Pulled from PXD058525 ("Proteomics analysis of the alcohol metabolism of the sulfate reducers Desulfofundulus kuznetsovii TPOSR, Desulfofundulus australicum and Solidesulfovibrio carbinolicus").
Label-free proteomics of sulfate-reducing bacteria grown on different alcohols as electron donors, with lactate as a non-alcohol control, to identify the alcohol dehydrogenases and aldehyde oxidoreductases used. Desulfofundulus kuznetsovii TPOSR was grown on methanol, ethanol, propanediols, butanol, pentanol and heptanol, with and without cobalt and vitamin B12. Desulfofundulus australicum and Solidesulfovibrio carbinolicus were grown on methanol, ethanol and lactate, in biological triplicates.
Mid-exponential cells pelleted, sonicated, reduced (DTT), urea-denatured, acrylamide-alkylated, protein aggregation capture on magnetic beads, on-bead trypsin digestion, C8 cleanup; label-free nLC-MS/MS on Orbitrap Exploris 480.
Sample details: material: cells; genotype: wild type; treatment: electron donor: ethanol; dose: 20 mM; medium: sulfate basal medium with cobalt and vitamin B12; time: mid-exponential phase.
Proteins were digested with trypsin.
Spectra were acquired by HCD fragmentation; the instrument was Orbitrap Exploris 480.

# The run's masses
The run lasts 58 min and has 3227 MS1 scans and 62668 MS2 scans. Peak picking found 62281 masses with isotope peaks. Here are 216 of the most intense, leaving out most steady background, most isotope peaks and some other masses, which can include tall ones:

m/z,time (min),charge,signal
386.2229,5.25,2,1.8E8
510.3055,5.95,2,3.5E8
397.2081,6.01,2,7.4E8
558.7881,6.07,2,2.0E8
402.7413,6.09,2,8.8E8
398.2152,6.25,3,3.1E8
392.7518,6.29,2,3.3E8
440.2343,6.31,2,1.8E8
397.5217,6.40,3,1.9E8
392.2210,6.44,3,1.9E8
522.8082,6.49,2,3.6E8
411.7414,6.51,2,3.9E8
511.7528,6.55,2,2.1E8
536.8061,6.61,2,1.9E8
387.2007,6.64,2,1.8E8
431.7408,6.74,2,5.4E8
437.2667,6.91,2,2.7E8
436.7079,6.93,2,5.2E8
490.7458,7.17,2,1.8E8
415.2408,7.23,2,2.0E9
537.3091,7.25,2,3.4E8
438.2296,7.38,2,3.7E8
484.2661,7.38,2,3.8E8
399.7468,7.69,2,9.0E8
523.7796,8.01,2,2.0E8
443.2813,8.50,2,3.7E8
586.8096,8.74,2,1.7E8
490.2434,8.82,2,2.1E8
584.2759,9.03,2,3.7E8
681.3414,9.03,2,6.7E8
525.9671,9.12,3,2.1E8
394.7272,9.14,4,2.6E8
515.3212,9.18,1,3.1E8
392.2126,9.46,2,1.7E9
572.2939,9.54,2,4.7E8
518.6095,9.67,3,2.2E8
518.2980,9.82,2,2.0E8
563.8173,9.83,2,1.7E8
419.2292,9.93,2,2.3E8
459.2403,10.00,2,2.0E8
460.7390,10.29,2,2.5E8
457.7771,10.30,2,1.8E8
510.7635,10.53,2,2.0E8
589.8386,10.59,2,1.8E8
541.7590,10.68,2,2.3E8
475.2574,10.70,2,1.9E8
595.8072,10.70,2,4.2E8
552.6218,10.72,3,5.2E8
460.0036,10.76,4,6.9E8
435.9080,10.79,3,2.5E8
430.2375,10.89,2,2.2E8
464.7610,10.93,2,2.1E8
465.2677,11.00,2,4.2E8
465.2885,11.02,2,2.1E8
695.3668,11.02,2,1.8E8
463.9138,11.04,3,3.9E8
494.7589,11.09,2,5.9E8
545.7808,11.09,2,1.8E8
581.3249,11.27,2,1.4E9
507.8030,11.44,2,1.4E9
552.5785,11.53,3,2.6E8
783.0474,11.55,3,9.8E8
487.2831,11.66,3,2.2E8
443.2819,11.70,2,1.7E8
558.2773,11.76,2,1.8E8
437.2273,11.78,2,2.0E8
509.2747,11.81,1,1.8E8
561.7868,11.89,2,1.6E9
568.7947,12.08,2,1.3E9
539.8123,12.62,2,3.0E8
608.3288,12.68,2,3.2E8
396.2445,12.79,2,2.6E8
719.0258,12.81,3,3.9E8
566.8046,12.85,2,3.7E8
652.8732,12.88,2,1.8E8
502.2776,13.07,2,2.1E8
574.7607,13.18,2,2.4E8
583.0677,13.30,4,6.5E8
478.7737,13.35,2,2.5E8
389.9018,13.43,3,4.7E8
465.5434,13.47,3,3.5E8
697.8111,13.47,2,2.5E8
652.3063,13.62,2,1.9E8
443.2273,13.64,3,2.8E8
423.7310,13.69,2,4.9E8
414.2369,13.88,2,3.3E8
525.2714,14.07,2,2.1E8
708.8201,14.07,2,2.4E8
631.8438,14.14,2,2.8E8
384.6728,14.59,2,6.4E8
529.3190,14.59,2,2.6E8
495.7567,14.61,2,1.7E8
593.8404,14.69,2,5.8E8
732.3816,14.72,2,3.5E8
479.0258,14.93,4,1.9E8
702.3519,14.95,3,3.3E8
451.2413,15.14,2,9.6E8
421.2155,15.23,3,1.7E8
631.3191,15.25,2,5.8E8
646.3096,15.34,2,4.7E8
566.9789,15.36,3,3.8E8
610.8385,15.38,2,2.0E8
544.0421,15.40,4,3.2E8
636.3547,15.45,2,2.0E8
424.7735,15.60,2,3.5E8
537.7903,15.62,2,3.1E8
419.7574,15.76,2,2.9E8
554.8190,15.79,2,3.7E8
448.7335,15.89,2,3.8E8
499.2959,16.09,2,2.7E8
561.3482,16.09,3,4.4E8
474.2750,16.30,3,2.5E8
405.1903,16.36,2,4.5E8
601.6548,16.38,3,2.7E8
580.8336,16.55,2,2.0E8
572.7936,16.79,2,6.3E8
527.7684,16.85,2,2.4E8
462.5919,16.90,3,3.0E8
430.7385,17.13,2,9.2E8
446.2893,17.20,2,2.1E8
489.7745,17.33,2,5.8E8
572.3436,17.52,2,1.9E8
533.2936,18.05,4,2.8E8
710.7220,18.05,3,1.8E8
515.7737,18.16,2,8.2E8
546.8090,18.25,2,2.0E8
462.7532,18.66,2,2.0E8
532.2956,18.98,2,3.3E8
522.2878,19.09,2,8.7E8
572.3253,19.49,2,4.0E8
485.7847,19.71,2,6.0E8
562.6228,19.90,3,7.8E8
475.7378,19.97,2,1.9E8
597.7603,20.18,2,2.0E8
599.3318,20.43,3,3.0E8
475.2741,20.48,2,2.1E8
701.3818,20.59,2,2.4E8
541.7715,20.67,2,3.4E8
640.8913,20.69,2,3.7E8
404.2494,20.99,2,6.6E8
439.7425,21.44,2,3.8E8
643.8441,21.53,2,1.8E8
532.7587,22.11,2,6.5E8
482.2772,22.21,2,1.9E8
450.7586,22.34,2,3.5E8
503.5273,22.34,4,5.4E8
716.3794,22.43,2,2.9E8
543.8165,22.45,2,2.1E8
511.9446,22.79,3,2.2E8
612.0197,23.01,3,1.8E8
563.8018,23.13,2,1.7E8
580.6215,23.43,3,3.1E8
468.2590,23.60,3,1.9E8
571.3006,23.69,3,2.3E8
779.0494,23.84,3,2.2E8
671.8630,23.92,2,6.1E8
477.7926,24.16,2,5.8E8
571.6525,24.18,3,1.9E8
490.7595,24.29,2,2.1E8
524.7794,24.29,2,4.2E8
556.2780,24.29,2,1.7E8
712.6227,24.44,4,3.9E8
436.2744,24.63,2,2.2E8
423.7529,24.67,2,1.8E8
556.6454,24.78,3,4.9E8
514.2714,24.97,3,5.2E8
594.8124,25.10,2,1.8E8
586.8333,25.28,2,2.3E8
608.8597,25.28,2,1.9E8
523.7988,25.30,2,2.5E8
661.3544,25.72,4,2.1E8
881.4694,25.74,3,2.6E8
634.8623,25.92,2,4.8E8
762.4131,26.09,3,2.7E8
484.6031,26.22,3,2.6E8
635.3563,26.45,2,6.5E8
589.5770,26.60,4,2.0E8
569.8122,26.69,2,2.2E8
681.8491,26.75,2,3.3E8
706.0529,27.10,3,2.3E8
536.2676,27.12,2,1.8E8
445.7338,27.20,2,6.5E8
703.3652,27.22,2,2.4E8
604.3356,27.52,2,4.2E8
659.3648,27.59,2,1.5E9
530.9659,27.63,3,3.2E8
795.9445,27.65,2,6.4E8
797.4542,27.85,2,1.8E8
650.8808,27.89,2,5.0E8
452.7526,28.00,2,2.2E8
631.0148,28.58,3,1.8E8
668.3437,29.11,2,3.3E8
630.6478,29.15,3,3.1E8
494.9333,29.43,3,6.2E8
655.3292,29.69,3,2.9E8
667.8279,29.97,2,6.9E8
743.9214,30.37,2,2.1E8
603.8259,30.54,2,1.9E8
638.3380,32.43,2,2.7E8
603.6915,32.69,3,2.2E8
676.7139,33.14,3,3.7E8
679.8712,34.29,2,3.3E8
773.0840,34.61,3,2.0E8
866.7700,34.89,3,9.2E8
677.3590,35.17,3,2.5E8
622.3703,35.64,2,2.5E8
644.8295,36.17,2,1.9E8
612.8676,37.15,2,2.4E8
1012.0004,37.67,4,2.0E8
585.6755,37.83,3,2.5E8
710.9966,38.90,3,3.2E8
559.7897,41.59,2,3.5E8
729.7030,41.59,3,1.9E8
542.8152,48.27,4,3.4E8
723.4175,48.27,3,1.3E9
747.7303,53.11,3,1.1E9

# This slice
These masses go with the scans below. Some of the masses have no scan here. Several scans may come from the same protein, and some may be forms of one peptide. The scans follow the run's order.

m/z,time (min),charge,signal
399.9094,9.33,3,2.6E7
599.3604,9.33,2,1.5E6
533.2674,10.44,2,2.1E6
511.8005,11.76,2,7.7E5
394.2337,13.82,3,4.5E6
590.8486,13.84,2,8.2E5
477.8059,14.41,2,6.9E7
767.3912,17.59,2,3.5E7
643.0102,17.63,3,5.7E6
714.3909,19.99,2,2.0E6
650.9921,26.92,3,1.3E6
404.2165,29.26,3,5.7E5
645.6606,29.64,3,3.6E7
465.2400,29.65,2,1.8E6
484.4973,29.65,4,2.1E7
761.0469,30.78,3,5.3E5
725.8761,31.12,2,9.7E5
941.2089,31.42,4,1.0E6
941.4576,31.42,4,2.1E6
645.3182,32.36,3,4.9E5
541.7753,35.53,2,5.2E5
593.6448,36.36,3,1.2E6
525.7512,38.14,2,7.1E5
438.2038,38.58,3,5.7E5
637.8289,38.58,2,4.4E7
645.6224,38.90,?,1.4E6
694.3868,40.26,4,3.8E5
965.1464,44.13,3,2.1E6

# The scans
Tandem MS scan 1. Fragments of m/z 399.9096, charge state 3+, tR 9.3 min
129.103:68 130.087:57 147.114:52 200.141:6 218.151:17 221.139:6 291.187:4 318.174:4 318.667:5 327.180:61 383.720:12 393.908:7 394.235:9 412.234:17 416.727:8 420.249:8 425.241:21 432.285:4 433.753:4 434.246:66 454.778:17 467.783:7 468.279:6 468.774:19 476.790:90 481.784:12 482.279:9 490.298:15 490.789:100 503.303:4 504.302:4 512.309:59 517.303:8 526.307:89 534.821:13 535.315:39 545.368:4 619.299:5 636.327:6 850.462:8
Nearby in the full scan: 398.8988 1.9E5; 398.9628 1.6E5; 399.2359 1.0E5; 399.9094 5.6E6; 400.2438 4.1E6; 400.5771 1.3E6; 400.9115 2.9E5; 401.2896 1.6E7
Putative peptide: QRRPDITLAK
ID confidence: very high
Fragment ions: y1-H2O = 129.103, y1-NH3 = 130.087, y1 = 147.114, y2-H2O = 200.141, y2 = 218.151, b3^2 = 221.139, b5-H2O^2 = 318.174, b5-NH3^2 = 318.667, b5^2 = 327.180, b6^2 = 383.720, p-H2O^3 = 393.908, p-NH3^3 = 394.235, b7-H2O^2 = 425.241, y4 = 432.285, b7^2 = 434.246, b8-H2O^2 = 481.784, b8-NH3^2 = 482.279, b8^2 = 490.789, b9-H2O^2 = 517.303, b9^2 = 526.307, y5 = 545.368, b5-NH3 = 636.327, b7-NH3 = 850.462

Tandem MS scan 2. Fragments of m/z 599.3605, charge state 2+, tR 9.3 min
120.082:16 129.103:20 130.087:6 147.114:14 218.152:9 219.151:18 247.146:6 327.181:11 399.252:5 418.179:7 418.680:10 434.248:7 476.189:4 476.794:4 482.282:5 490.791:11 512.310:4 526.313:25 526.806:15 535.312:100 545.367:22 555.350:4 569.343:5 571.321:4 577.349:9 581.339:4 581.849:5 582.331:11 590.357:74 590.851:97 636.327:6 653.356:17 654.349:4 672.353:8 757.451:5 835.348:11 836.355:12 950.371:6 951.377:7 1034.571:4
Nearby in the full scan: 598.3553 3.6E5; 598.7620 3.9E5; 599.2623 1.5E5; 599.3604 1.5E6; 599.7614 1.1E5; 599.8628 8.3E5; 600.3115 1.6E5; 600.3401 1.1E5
Same neutral mass as scan 1, in a different charge state and at about the same time. Recurring here: that scan's b5^2, b7^2, b8^2, b9^2, y1, y2 and y5.
Putative peptide: QRRPDITLAK
ID confidence: very high
Fragment ions: y1-H2O = 129.103, y1-NH3 = 130.087, y1 = 147.114, y2 = 218.152, b5^2 = 327.181, b7^2 = 434.248, b8-NH3^2 = 482.282, b8^2 = 490.791, b9^2 = 526.313, y5 = 545.367, p-H2O^2 = 590.357, p-NH3^2 = 590.851, b5-NH3 = 636.327, b5 = 653.356, y7 = 757.451, b9-NH3 = 1034.571

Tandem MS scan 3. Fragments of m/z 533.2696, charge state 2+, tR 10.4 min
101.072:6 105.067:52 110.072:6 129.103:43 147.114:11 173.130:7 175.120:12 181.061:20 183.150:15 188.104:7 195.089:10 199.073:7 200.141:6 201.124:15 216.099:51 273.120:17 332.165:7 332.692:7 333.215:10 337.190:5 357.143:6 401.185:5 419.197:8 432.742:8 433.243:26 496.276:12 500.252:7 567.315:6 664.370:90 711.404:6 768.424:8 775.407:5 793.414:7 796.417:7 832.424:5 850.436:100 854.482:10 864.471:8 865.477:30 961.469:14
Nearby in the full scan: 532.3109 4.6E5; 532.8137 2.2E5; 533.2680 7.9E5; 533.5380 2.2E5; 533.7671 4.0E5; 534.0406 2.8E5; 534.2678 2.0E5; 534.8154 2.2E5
Putative peptide: SQGEPAYSVK
ID confidence: very high
Fragment ions: immonium Q = 101.072, y1-H2O = 129.103, y1 = 147.114, a2 = 188.104, b2-NH3 = 199.073, b2 = 216.099, b3 = 273.120, int PAY = 332.165, y6^2 = 332.692, y3 = 333.215, int PAYS = 419.197, y4 = 496.276, y5 = 567.315, y6 = 664.370, y7-H2O = 775.407, y7 = 793.414, y8-H2O = 832.424, y8 = 850.436, y9-NH3 = 961.469

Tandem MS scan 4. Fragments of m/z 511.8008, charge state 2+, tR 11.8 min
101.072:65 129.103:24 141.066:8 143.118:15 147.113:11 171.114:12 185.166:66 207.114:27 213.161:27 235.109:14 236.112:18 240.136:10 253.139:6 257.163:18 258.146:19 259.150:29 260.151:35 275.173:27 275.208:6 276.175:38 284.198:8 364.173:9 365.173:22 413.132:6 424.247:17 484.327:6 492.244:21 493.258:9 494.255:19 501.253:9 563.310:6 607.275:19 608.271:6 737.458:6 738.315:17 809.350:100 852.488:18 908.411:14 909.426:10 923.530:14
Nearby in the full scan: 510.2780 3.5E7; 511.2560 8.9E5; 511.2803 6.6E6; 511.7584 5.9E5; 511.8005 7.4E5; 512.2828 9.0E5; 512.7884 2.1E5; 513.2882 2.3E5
Putative peptide: VADYSLVKK
ID confidence: high
Fragment ions: y1-H2O = 129.103, a2 = 143.118, y1 = 147.113, b2 = 171.114, a3 = 258.146, y2 = 275.208, y6 = 737.458, y7 = 852.488, y8 = 923.530

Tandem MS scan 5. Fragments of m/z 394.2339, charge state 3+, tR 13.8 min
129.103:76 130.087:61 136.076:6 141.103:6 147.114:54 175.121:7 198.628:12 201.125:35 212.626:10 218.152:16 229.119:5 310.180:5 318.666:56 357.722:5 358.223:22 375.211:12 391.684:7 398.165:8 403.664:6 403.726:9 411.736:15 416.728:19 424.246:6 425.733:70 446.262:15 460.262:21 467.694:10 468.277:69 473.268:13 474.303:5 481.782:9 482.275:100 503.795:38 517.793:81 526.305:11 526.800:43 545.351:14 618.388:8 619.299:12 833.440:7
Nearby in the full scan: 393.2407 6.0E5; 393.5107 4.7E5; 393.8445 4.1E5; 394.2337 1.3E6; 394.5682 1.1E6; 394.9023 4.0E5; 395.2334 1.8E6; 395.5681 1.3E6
Relative to scan 2, this peptide measures about 17.03 Da lighter. Shared peaks include scan 2's y1 and y2. Moved by the same mass, divided by the ion's charge: scan 2's b5^2 to 318.666, b7^2 to 425.733, b8^2 to 482.275, b9^2 to 517.793.
Putative peptide: [Gln->pyro-Glu]-QRRPDITLAK
ID confidence: very high
Fragment ions: y1-H2O = 129.103, y1-NH3 = 130.087, y1 = 147.114, y2-NH3 = 201.125, b3^2 = 212.626, y2 = 218.152, int DI = 229.119, b5^2 = 318.666, b6^2 = 375.211, b7-H2O^2 = 416.728, b3 = 424.246, b7^2 = 425.733, b8-H2O^2 = 473.268, b8^2 = 482.275, b9^2 = 517.793, b5-NH3 = 619.299, b7-NH3 = 833.440

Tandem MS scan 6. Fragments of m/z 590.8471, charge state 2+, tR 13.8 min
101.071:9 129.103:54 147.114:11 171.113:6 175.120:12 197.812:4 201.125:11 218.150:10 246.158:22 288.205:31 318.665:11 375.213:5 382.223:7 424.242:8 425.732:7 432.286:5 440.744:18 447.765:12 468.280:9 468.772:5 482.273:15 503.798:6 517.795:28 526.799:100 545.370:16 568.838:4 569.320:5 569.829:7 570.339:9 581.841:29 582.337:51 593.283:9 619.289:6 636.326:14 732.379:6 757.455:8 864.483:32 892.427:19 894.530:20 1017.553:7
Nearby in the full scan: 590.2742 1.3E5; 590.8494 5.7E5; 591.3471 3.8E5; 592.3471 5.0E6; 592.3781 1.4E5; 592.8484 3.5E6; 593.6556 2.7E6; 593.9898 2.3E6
Same neutral mass as scan 5, in a different charge state and at about the same time. The peaks in common include scan 5's b3, b5^2, b6^2, b7^2, b8^2, b9^2, y1 and y2.
Putative peptide: [Gln->pyro-Glu]-QRRPDITLAK
ID confidence: very high
Fragment ions: immonium Q = 101.071, y1-H2O = 129.103, y1 = 147.114, y2-NH3 = 201.125, y2 = 218.150, b5^2 = 318.665, b6^2 = 375.213, b3 = 424.242, b7^2 = 425.732, y4 = 432.286, b8^2 = 482.273, b9^2 = 517.795, y5 = 545.370, p-H2O^2 = 581.841, p-NH3^2 = 582.337, b5-NH3 = 619.289, b5 = 636.326, b6-NH3 = 732.379, y7 = 757.455, b9-NH3 = 1017.553

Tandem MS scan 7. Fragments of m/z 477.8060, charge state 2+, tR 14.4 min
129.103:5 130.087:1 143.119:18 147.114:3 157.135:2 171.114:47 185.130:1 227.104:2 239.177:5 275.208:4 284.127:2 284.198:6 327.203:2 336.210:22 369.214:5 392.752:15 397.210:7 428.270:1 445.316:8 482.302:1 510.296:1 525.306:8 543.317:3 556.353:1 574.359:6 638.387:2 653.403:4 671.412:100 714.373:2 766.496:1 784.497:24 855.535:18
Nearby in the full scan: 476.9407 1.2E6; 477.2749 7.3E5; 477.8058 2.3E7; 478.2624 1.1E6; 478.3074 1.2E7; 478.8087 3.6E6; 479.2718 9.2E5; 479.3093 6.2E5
Putative peptide: VALPEGLKK
ID confidence: very high
Fragment ions: y1-H2O = 129.103, y1-NH3 = 130.087, a2 = 143.119, y1 = 147.114, int AL-CO = 157.135, b2 = 171.114, int AL = 185.130, int PE = 227.104, y2 = 275.208, int PEG = 284.127, b3 = 284.198, y6-H2O^2 = 327.203, y6^2 = 336.210, y7^2 = 392.752, int LPEG = 397.210, y8^2 = 428.270, y4 = 445.316, a5 = 482.302, b5 = 510.296, int PEGLK = 525.306, y5-H2O = 556.353, y5 = 574.359, y6-H2O = 653.403, y6 = 671.412, y7 = 784.497, y8 = 855.535

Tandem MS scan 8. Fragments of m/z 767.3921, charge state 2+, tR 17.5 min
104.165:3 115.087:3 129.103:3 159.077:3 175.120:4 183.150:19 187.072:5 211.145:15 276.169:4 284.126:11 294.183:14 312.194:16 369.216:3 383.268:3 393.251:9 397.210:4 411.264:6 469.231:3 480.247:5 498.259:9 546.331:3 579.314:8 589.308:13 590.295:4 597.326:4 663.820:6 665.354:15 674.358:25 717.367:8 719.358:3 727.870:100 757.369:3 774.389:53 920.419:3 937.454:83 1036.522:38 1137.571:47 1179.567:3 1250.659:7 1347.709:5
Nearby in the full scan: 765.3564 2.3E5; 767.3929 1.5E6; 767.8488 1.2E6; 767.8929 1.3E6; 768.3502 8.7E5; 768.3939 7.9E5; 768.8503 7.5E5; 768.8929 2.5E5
Putative peptide: GEPLTVYGQGQQTR
ID confidence: very high
Fragment ions: a2 = 159.077, y1 = 175.120, int PL-CO = 183.150, b2 = 187.072, int PL = 211.145, y2 = 276.169, b3 = 284.126, int PLT-H2O = 294.183, int PLT = 312.194, a4 = 369.216, b4 = 397.210, int PLTV = 411.264, y8^2 = 469.231, b5-H2O = 480.247, b5 = 498.259, b6-H2O = 579.314, y5 = 589.308, b6 = 597.326, y12-H2O^2 = 665.354, y12^2 = 674.358, y6 = 717.367, y7-NH3 = 757.369, y7 = 774.389, y8-NH3 = 920.419, y8 = 937.454, y9 = 1036.522, y10 = 1137.571, y11 = 1250.659, y12 = 1347.709

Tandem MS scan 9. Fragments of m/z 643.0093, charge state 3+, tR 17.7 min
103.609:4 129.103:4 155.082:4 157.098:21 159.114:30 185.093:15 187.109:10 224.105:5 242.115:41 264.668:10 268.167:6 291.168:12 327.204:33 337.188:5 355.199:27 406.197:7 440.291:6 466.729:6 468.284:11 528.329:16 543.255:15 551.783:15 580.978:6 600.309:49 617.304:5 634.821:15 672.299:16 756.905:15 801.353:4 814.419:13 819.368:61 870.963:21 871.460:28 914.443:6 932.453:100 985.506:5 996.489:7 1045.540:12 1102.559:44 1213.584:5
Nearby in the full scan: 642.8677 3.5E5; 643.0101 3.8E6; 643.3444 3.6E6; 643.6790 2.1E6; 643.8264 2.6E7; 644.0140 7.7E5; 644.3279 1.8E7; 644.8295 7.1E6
Putative peptide: SVIDYRPLPQDDPKQR
ID confidence: high
Fragment ions: a2 = 159.114, b2 = 187.109, y4^2 = 264.668, y4 = 528.329, y14^3 = 580.978, y12^2 = 756.905, y13^2 = 814.419, y14^2 = 870.963, y14^2+i = 871.460
Apparently also in the isolation window: SPGIIFEHDSGK/2 at m/z 643.83, with b2 = 185.093, b3 = 242.115, y3 = 291.168, b4 = 355.199, y4 = 406.197, b5 = 468.284, y5 = 543.255, y6 = 672.299, y7 = 819.368, y8 = 932.453, b9 = 996.489, y9 = 1045.540, y10 = 1102.559

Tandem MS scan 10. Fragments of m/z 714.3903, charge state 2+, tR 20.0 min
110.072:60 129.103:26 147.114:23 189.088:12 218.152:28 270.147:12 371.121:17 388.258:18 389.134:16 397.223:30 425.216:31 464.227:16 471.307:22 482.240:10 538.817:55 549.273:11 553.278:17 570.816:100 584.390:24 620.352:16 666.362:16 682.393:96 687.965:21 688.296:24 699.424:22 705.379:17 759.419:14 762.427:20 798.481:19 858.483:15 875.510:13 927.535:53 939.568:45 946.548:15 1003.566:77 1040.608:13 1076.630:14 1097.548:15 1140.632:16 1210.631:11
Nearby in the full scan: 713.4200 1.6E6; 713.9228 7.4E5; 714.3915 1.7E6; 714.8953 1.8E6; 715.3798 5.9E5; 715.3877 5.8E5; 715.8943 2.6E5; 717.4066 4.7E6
Putative peptide: TSVHGAINM[Oxidation]LGLAK
ID confidence: very high
Fragment ions: immonium H = 110.072, y1-H2O = 129.103, y1 = 147.114, b2 = 189.088, y2 = 218.152, b3-H2O = 270.147, y4 = 388.258, a4 = 397.223, b4 = 425.216, b9^2 = 464.227, b5 = 482.240, y11-CH4SO^2 = 538.817, b11^2 = 549.273, b6 = 553.278, y11^2 = 570.816, y12^2 = 620.352, b7 = 666.362, p-CH4SO^2 = 682.393, p-H2O^2 = 705.379, y7 = 762.427, y8-NH3 = 858.483, y8 = 875.510, y10-CH4SO = 939.568, y9 = 946.548, y10 = 1003.566, y11-CH4SO = 1076.630, b11 = 1097.548, y11 = 1140.632, b12 = 1210.631

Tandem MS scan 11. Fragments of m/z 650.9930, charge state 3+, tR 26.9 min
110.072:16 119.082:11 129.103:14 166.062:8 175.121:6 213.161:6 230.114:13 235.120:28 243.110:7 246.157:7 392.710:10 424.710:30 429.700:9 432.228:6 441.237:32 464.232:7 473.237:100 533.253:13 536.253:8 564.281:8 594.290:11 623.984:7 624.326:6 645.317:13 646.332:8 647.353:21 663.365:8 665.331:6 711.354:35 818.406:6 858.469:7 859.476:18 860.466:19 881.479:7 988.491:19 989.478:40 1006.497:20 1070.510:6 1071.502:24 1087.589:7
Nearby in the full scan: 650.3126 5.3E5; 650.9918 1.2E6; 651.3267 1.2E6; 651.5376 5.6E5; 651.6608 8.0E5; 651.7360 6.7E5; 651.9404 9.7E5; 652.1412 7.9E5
Putative peptide: QNVAHLLDDPHFELM[Oxidation]R
ID confidence: high
Fragment ions: immonium H = 110.072, y1 = 175.121, int PH = 235.120, b2 = 243.110, y6-CH4SO^2 = 392.710, y6^2 = 424.710, y7-CH4SO^2 = 441.237, y7-H2O^2 = 464.232, y7^2 = 473.237, b5-NH3 = 533.253, y4 = 564.281, p-NH3^3 = 645.317, b6-NH3 = 646.332, y5-CH4SO = 647.353, b6 = 663.365, y5 = 711.354, b9-H2O = 988.491, b9-NH3 = 989.478, b9 = 1006.497

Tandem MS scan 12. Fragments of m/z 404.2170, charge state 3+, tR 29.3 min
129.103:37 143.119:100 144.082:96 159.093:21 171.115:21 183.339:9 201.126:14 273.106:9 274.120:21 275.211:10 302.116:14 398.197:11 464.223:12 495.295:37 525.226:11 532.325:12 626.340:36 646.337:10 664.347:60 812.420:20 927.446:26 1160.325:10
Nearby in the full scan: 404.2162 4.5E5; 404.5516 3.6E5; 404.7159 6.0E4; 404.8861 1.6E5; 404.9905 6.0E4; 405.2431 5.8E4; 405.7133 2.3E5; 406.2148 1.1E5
Putative peptide: GLIDWMGYKK
ID confidence: very high
Fragment ions: y1-H2O = 129.103, a2 = 143.119, immonium W = 159.093, b2 = 171.115, int DW-CO = 274.120, y2 = 275.211, int DW = 302.116, y6-NH3^2 = 398.197, y7^2 = 464.223, y4 = 495.295, y5 = 626.340, y6 = 812.420, y7 = 927.446

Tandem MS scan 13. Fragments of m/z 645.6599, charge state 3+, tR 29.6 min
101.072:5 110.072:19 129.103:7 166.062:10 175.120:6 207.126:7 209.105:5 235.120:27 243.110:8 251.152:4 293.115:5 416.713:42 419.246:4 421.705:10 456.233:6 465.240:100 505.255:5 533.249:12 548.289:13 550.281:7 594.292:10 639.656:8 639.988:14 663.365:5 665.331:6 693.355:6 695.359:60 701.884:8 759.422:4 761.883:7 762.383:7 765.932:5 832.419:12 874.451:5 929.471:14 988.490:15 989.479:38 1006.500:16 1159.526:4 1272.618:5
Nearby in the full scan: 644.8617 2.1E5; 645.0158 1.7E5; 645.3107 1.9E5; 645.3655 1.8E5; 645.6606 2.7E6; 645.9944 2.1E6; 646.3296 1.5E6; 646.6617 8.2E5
Against scan 11, the neutral mass is about 16.00 Da lighter. The peaks in common include scan 11's b2, b6, b9 and y1. Moved by the same mass, divided by the ion's charge: scan 11's y4 to 548.289, y5 to 695.359, y6^2 to 416.713, y7^2 to 465.240.
Putative peptide: QNVAHLLDDPHFELMR
ID confidence: very high
Fragment ions: a1 = 101.072, immonium H = 110.072, y1 = 175.120, int PH-CO = 207.126, int AH = 209.105, int PH = 235.120, b2 = 243.110, int HL = 251.152, y6^2 = 416.713, y3 = 419.246, y7-H2O^2 = 456.233, y7^2 = 465.240, b5-NH3 = 533.249, y4 = 548.289, b5 = 550.281, p-H2O^3 = 639.656, p-NH3^3 = 639.988, b6 = 663.365, y11^2 = 693.355, y5 = 695.359, b7-NH3 = 759.422, y12^2 = 761.883, y12^2+i = 762.383, y6 = 832.419, b8-NH3 = 874.451, y7 = 929.471, b9-H2O = 988.490, b9-NH3 = 989.479, b9 = 1006.500, y9 = 1159.526, y10 = 1272.618

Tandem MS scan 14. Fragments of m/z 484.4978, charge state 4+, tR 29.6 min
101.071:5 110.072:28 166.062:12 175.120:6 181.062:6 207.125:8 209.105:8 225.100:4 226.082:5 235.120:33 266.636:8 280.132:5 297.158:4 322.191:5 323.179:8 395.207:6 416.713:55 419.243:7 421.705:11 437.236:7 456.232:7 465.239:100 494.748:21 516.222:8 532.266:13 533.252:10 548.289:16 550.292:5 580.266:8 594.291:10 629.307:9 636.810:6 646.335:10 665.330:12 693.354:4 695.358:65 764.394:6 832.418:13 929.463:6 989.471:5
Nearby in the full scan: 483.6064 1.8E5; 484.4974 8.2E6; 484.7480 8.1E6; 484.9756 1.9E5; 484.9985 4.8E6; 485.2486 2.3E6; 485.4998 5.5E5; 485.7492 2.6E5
Same neutral mass as scan 13, in a different charge state and at about the same time. The peaks in common include that scan's y3, y4, y5, y6, y6^2, y7, y7^2 and y11^2.
Putative peptide: QNVAHLLDDPHFELMR
ID confidence: very high
Fragment ions: a1 = 101.071, immonium H = 110.072, y1 = 175.120, int PH-CO = 207.125, int AH = 209.105, b2-H2O = 225.100, b2-NH3 = 226.082, int PH = 235.120, b5-H2O^2 = 266.636, int AHL = 322.191, b6-H2O^2 = 323.179, b4-H2O = 395.207, y6^2 = 416.713, y3 = 419.243, b8-H2O^2 = 437.236, y7-H2O^2 = 456.232, y7^2 = 465.239, b9-H2O^2 = 494.748, b5-H2O = 532.266, b5-NH3 = 533.252, y4 = 548.289, y9^2 = 580.266, y10^2 = 636.810, b6-NH3 = 646.335, y11^2 = 693.354, y5 = 695.358, y6 = 832.418, y7 = 929.463, b9-NH3 = 989.471

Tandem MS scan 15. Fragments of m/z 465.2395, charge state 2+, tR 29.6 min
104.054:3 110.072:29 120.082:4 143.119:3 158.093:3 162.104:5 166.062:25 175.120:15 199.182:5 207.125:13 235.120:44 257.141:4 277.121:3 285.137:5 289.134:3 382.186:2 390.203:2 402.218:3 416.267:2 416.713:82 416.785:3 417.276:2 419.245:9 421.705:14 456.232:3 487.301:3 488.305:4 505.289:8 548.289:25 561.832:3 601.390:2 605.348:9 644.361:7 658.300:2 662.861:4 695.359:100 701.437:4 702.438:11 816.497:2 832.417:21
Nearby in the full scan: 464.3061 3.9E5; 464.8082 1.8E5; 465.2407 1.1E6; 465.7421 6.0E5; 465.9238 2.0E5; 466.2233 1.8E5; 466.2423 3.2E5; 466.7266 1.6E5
Against scan 13, this peptide measures about 1005.49 Da lighter. The two peak together, so the shorter may have broken off the longer in the ion source. The peaks in common include scan 13's y1, y3, y4, y5, y6 and y6^2.
Putative peptide: PHFELMR
ID confidence: very high
Fragment ions: immonium M = 104.054, immonium H = 110.072, immonium F = 120.082, y1-NH3 = 158.093, y1 = 175.120, a2 = 207.125, b2 = 235.120, int HF-CO = 257.141, int FE = 277.121, int HF = 285.137, y2-NH3 = 289.134, b3 = 382.186, int FEL = 390.203, y3-NH3 = 402.218, y6^2 = 416.713, y3 = 419.245, p-H2O^2 = 456.232, y4 = 548.289, y5 = 695.359, y6 = 832.417

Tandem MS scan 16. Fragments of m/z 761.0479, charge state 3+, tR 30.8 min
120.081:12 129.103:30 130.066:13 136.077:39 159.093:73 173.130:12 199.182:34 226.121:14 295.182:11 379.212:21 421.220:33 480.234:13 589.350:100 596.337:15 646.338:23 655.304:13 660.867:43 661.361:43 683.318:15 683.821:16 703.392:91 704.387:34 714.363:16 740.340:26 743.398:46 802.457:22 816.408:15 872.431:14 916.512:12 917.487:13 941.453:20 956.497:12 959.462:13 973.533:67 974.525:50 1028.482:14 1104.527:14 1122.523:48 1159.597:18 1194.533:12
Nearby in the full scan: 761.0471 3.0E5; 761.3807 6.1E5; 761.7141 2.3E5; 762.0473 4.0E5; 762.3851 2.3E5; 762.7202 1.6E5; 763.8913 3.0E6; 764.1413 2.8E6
Putative peptide: PSVHPQPESYWGNVNPIGFR
ID confidence: very high
Fragment ions: immonium F = 120.081, immonium Y = 136.077, immonium W = 159.093, int PQ = 226.121, y5^2 = 295.182, y3 = 379.212, b4 = 421.220, b9^2 = 480.234, y5 = 589.350, b6 = 646.338, b12^2 = 683.318, b12^2+i = 683.821, y6 = 703.392, b13^2 = 740.340, b7 = 743.398, y7 = 802.457, b8 = 872.431, y8 = 916.512, b9-H2O = 941.453, y9-NH3 = 956.497, b9 = 959.462, y9 = 973.533, b10-H2O = 1104.527, b10 = 1122.523, y10 = 1159.597

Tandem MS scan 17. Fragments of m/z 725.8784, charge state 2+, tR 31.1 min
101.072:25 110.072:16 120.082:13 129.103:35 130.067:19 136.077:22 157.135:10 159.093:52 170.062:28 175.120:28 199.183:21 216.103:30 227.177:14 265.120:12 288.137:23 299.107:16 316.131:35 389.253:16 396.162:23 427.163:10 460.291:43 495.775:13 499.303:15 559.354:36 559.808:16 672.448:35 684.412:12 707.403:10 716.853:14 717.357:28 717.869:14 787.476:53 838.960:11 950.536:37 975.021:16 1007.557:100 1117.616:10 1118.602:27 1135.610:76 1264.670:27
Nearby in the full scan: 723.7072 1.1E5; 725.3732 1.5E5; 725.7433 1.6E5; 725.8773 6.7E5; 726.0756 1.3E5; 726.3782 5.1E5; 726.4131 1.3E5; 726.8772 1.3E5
Putative peptide: WEQGYDIVATIR
ID confidence: very high
Fragment ions: immonium Q = 101.072, immonium Y = 136.077, immonium W = 159.093, y1 = 175.120, a2 = 288.137, b2 = 316.131, y3 = 389.253, b3-NH3 = 427.163, y4 = 460.291, y9-NH3^2 = 495.775, y5 = 559.354, y10-NH3^2 = 559.808, y6 = 672.448, p-NH3^2 = 717.357, y7 = 787.476, y8 = 950.536, y9 = 1007.557, y10-H2O = 1117.616, y10-NH3 = 1118.602, y10 = 1135.610, y11 = 1264.670

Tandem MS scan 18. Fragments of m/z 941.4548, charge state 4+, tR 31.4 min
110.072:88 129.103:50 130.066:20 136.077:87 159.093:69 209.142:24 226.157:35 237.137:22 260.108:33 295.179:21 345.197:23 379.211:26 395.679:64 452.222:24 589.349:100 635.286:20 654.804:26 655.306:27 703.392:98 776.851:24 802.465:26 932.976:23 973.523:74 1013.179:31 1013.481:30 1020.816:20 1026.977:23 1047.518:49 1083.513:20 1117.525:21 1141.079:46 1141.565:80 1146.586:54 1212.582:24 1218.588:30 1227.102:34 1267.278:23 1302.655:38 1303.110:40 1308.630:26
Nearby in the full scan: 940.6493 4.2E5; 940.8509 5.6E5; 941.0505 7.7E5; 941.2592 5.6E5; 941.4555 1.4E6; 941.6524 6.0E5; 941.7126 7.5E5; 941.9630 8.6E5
Putative peptide: AKIMQASTSEVYGDPSVHPQPESYWGNVNPIGFR as its M+1 isotope
ID confidence: moderate
Close rivals: AKIMQASTSEVYGDPSVHPQ[Deamidated]PESYWGNVNPIGFR - very low
The extra dalton could be deamidation or an isotope peak.
Fragment ions, assuming the first: immonium H = 110.072, immonium Y = 136.077, immonium W = 159.093, int VH-CO = 209.142, int VH = 237.137, int MQ = 260.108, y5^2 = 295.179, y3 = 379.211, y5 = 589.349, y6 = 703.392, y7 = 802.465, y9 = 973.523, b10 = 1047.518, y20^2 = 1141.079, b11 = 1146.586, y22-NH3^2 = 1218.588, y22^2 = 1227.102, y23^2 = 1308.630

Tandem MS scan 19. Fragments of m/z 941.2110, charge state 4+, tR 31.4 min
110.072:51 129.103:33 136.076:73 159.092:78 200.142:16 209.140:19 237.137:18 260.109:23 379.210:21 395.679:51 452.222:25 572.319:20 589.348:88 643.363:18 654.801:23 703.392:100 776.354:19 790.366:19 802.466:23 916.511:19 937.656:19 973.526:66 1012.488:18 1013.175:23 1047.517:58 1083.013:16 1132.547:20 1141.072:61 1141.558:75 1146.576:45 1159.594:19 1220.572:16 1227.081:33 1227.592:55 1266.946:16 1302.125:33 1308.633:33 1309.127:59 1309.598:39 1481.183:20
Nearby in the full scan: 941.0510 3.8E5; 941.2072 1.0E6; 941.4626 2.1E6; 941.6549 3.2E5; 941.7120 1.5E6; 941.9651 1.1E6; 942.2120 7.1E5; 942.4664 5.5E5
Against scan 16, this peptide measures about 1480.69 Da heavier. The peaks in common include that scan's y3, y5, y6, y7, y8, y9 and y10. Shifted by that mass, divided by the ion's charge: that scan's b9^2 to 1220.572 (b23^2 here).
Putative peptide: AKIMQASTSEVYGDPSVHPQPESYWGNVNPIGFR
ID confidence: high
Fragment ions: immonium H = 110.072, immonium Y = 136.076, immonium W = 159.092, b2 = 200.142, int VH-CO = 209.140, int VH = 237.137, int MQ = 260.109, y3 = 379.210, b5 = 572.319, y5 = 589.348, b6 = 643.363, y6 = 703.392, y7 = 802.466, y8 = 916.511, y9 = 973.526, b10 = 1047.517, y20-NH3^2 = 1132.547, y20^2 = 1141.072, b11 = 1146.576, y10 = 1159.594, b23^2 = 1220.572, y22^2 = 1227.081, y22^2+i = 1227.592, b24^2 = 1302.125, y23^2 = 1308.633, y23^2+i = 1309.127

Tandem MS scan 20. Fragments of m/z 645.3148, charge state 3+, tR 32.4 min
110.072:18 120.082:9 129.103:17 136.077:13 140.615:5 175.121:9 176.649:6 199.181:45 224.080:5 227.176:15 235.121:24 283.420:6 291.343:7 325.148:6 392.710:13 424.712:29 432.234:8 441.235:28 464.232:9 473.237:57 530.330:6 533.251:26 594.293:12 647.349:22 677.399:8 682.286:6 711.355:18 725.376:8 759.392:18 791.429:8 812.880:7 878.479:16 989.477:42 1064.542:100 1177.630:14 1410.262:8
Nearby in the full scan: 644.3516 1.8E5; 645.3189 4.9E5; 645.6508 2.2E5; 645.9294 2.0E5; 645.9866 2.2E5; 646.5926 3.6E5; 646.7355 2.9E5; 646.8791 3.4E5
Relative to scan 11, the neutral mass is about 17.03 Da lighter. Recurring here: that scan's y1, y5, y6^2 and y7^2. Shifted by that mass: that scan's b9 to 989.477.
Putative peptide: [Gln->pyro-Glu]-QNVAHLLDDPHFELM[Oxidation]R
ID confidence: high
Fragment ions: immonium H = 110.072, immonium F = 120.082, y1 = 175.121, y6-CH4SO^2 = 392.710, y6^2 = 424.712, y7-CH4SO^2 = 441.235, y7-H2O^2 = 464.232, y7^2 = 473.237, b5 = 533.251, y5 = 711.355, b9 = 989.477
Apparently also in the isolation window: ILGESNFELLR/2 at m/z 645.86, with b2 = 227.176, y4 = 530.330, y5 = 677.399, y7 = 878.479, y9 = 1064.542, y10 = 1177.630

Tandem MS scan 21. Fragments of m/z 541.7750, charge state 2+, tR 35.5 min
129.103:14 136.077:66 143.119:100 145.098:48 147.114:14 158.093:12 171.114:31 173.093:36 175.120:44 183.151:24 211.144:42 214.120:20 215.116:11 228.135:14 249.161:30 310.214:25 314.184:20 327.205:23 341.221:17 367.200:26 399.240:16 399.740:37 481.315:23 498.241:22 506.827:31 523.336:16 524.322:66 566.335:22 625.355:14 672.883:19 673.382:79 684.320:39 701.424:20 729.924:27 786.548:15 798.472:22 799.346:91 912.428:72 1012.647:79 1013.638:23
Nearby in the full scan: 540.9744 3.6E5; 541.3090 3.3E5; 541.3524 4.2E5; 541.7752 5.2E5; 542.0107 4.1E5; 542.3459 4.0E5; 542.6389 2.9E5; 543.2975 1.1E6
Relative to scan 12, the neutral mass is about 128.09 Da lighter. Recurring here: scan 12's b2. Shifted by that mass: scan 12's y2 to 147.114 (y1 here), y4 to 367.200 (y3 here), y5 to 498.241 (y4 here), y6 to 684.320 (y5 here), y7 to 799.346 (y6 here).
Putative peptide: GLIDWMGYK
ID confidence: very high
Fragment ions: y1-H2O = 129.103, immonium Y = 136.077, a2 = 143.119, y1 = 147.114, b2 = 171.114, y3 = 367.200, y4 = 498.241, y5 = 684.320, y6 = 799.346, y7 = 912.428

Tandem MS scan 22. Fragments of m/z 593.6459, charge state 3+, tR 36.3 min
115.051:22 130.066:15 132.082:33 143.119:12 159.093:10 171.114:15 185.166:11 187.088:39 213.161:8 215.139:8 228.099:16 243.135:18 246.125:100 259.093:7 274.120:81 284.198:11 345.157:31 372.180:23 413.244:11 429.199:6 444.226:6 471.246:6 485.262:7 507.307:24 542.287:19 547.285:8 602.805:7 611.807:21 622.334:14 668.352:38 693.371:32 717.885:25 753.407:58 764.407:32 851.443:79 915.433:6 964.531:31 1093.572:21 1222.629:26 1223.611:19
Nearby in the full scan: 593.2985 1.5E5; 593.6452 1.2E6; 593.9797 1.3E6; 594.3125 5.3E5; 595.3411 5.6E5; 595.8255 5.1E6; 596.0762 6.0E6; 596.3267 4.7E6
Putative peptide: SWAVIEELSAADGRFK
ID confidence: very high
Fragment ions: int AV-CO = 143.119, immonium W = 159.093, int AV = 171.114, int VI-CO = 185.166, int VI = 213.161, int IE-CO = 215.139, int IE = 243.135, a2 = 246.125, int EE = 259.093, b2 = 274.120, int AVI = 284.198, b3 = 345.157, int IEE = 372.180, int AVIE = 413.244, b4 = 444.226, int VIEE = 471.246, int IEEL = 485.262, y4 = 507.307, y10^2 = 547.285, y11-H2O^2 = 602.805, y11^2 = 611.807, y5 = 622.334, y12^2 = 668.352, y6 = 693.371, y13^2 = 717.885, y14^2 = 753.407, y7 = 764.407, y8 = 851.443, y9 = 964.531, y10 = 1093.572, y11 = 1222.629

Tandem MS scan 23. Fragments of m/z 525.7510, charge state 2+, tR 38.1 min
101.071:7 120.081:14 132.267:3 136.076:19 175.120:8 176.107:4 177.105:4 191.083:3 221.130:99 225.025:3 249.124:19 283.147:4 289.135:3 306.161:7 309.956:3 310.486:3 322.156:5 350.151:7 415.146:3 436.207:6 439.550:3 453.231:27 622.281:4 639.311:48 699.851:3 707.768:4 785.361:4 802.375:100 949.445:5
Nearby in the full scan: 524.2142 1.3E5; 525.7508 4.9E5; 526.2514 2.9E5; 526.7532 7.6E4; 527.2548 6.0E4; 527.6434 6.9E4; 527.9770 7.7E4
Putative peptide: TFYWFMR
ID confidence: very high
Fragment ions: immonium F = 120.081, immonium Y = 136.076, y1 = 175.120, a2 = 221.130, b2 = 249.124, y2-NH3 = 289.135, y2 = 306.161, int YW-CO = 322.156, int YW = 350.151, y3-NH3 = 436.207, y3 = 453.231, y4-NH3 = 622.281, y4 = 639.311, y5 = 802.375, y6 = 949.445

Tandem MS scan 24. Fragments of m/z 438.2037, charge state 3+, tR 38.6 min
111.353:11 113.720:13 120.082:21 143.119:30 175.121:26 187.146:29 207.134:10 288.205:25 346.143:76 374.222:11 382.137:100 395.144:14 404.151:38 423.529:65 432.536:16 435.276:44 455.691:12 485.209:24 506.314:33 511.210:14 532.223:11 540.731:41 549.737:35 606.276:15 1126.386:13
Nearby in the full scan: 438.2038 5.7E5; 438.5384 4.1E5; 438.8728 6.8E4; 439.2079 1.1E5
Putative peptide: TIEYFDAFLR with a calcium ion in place of two protons (+37.947 Da); the site is not settled
ID confidence: high
Fragment ions: immonium F = 120.082, y1 = 175.121, a2 = 187.146, y2 = 288.205, p-NH3^3 = 432.536, y3 = 435.276, y7^2 = 485.209, y4 = 506.314, y8-H2O^2 = 540.731, y8^2 = 549.737, y9^2 = 606.276

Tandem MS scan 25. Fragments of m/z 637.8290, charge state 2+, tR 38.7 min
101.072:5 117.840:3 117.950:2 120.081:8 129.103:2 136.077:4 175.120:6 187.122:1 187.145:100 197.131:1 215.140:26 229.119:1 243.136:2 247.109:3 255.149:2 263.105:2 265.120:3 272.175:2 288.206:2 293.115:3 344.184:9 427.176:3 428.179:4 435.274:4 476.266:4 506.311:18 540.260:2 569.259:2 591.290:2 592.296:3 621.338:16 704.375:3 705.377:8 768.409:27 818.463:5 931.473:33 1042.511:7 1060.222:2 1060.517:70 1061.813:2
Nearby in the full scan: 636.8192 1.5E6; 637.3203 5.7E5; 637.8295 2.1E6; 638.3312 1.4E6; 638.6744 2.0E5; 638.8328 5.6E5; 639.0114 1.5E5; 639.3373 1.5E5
Relative to scan 24, the neutral mass is about 37.95 Da lighter. Recurring here: that scan's y1, y2, y3 and y4.
Putative peptide: TIEYFDAFLR
ID confidence: very high
Fragment ions: immonium F = 120.081, immonium Y = 136.077, y1 = 175.120, a2 = 187.145, b2-H2O = 197.131, b2 = 215.140, int IE = 243.136, int FD = 263.105, int EY-CO = 265.120, y2 = 288.206, int EY = 293.115, b3 = 344.184, y3 = 435.274, y4 = 506.311, y5 = 621.338, y6 = 768.409, y7 = 931.473, y8-H2O = 1042.511, y8 = 1060.517

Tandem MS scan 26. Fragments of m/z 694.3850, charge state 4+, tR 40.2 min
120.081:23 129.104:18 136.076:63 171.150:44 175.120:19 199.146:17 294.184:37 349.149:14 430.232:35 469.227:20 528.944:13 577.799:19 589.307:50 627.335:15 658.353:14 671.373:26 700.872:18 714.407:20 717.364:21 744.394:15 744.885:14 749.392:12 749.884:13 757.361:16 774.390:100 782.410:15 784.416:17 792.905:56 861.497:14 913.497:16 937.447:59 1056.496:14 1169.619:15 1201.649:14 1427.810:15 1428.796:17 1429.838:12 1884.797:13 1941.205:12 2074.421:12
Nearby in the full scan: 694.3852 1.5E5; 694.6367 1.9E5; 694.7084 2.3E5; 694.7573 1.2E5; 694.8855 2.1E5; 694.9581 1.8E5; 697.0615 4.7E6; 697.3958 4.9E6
Against scan 8, the neutral mass is about 1240.74 Da heavier. Recurring here: scan 8's y1, y5, y6, y7, y8 and y8^2. Moved by the same mass: scan 8's b2 to 1427.810 (b13 here).
Putative peptide: VVSNFIIQALRGEPLTVYGQGQQTR
ID confidence: high
Fragment ions: immonium F = 120.081, immonium Y = 136.076, a2 = 171.150, y1 = 175.120, b2 = 199.146, y8^2 = 469.227, y5 = 589.307, b13^2 = 714.407, y6 = 717.364, y7-NH3 = 757.361, y7 = 774.390, b16-NH3^2 = 861.497, y8 = 937.447, b13 = 1427.810

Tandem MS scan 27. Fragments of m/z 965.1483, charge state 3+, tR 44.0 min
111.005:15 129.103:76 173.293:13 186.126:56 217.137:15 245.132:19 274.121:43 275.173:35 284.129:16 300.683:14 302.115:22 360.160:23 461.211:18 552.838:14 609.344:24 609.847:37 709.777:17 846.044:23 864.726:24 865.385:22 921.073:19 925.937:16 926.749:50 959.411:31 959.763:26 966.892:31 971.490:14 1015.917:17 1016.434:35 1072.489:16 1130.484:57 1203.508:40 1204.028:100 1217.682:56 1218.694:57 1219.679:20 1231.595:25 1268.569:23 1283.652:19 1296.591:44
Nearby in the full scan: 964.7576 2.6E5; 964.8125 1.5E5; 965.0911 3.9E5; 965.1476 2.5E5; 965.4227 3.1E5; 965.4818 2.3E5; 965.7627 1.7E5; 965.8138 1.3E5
Putative peptide: LMDTPDDFTGPVNTGNPGEFTILELAK as its M+1 isotope
ID confidence: low
Fragment ions: y1-H2O = 129.103, a2 = 217.137, b2 = 245.132, b3 = 360.160, b4 = 461.211, y11^2 = 609.344, y11^2+i = 609.847, y11 = 1217.682, y11+i = 1218.694

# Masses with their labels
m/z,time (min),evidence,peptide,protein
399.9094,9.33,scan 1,QRRPDITLAK,UDP-glucuronate decarboxylase (A0A4P6HMN3)
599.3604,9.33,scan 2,QRRPDITLAK,UDP-glucuronate decarboxylase (A0A4P6HMN3)
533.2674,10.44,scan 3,SQGEPAYSVK,Glycosyltransferase (A0A4P6HYF9)
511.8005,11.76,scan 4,VADYSLVKK,Glycosyltransferase (A0A4P6HYF9)
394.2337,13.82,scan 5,[Gln->pyro-Glu]-QRRPDITLAK,UDP-glucuronate decarboxylase (A0A4P6HMN3)
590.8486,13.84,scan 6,[Gln->pyro-Glu]-QRRPDITLAK,UDP-glucuronate decarboxylase (A0A4P6HMN3)
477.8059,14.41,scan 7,VALPEGLKK,UDP-glucuronate decarboxylase (A0A4P6HMN3)
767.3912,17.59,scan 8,GEPLTVYGQGQQTR,UDP-glucuronate decarboxylase (A0A4P6HMN3)
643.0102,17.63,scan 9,SVIDYRPLPQDDPKQR,UDP-glucuronate decarboxylase (A0A4P6HMN3)
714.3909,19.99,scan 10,TSVHGAINM[Oxidation]LGLAK,UDP-glucuronate decarboxylase (A0A4P6HMN3)
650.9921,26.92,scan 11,QNVAHLLDDPHFELM[Oxidation]R,UDP-glucuronate decarboxylase (A0A4P6HMN3)
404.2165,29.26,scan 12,GLIDWMGYKK,Glycosyltransferase (A0A4P6HYF9)
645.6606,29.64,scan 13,QNVAHLLDDPHFELMR,UDP-glucuronate decarboxylase (A0A4P6HMN3)
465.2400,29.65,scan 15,PHFELMR,UDP-glucuronate decarboxylase (A0A4P6HMN3)
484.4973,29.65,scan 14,QNVAHLLDDPHFELMR,UDP-glucuronate decarboxylase (A0A4P6HMN3)
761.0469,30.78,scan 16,PSVHPQPESYWGNVNPIGFR,UDP-glucuronate decarboxylase (A0A4P6HMN3)
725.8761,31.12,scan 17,WEQGYDIVATIR,Glycosyltransferase (A0A4P6HYF9)
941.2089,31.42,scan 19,AKIMQASTSEVYGDPSVHPQPESYWGNVNPIGFR,UDP-glucuronate decarboxylase (A0A4P6HMN3)
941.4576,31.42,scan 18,AKIMQASTSEVYGDPSVHPQPESYWGNVNPIGFR as its M+1 isotope (uncertain),UDP-glucuronate decarboxylase (A0A4P6HMN3)
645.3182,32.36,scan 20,[Gln->pyro-Glu]-QNVAHLLDDPHFELM[Oxidation]R,UDP-glucuronate decarboxylase (A0A4P6HMN3)
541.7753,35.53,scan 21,GLIDWMGYK,Glycosyltransferase (A0A4P6HYF9)
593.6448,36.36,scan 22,SWAVIEELSAADGRFK,Glycosyltransferase (A0A4P6HYF9)
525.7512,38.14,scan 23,TFYWFMR,Glycosyltransferase (A0A4P6HYF9)
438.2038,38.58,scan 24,TIEYFDAFLR with a calcium ion in place of two protons (+37.947 Da); the site is not settled,UDP-glucuronate decarboxylase (A0A4P6HMN3)
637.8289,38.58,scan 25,TIEYFDAFLR,UDP-glucuronate decarboxylase (A0A4P6HMN3)
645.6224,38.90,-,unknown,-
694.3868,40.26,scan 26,VVSNFIIQALRGEPLTVYGQGQQTR,UDP-glucuronate decarboxylase (A0A4P6HMN3)
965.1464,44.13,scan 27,LMDTPDDFTGPVNTGNPGEFTILELAK as its M+1 isotope (uncertain),"UDP-glucuronate decarboxylase (A0A4P6HMN3), if the peptide is right"

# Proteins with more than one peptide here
- Scans 1, 2, 5, 6, 7, 8, 9, 10, 11, 13, 14, 15, 16, 18, 19, 20, 24, 25 and 26: 11 peptides of UDP-glucuronate decarboxylase (C3Y92_03565, A0A4P6HMN3, Solidesulfovibrio carbinolicus). These scans cover residues 43-58, 94-107, 111-144, 189-213, 264-287 and 296-314 of its 316 residues. Scan 27 may belong here too.
- Scans 3, 4, 12, 17, 21, 22 and 23: 7 peptides of Glycosyltransferase (C3Y92_03570, A0A4P6HYF9, Solidesulfovibrio carbinolicus). These scans cover residues 61-76, 124-135, 138-146, 151-157, 194-203 and 214-223 of its 327 residues.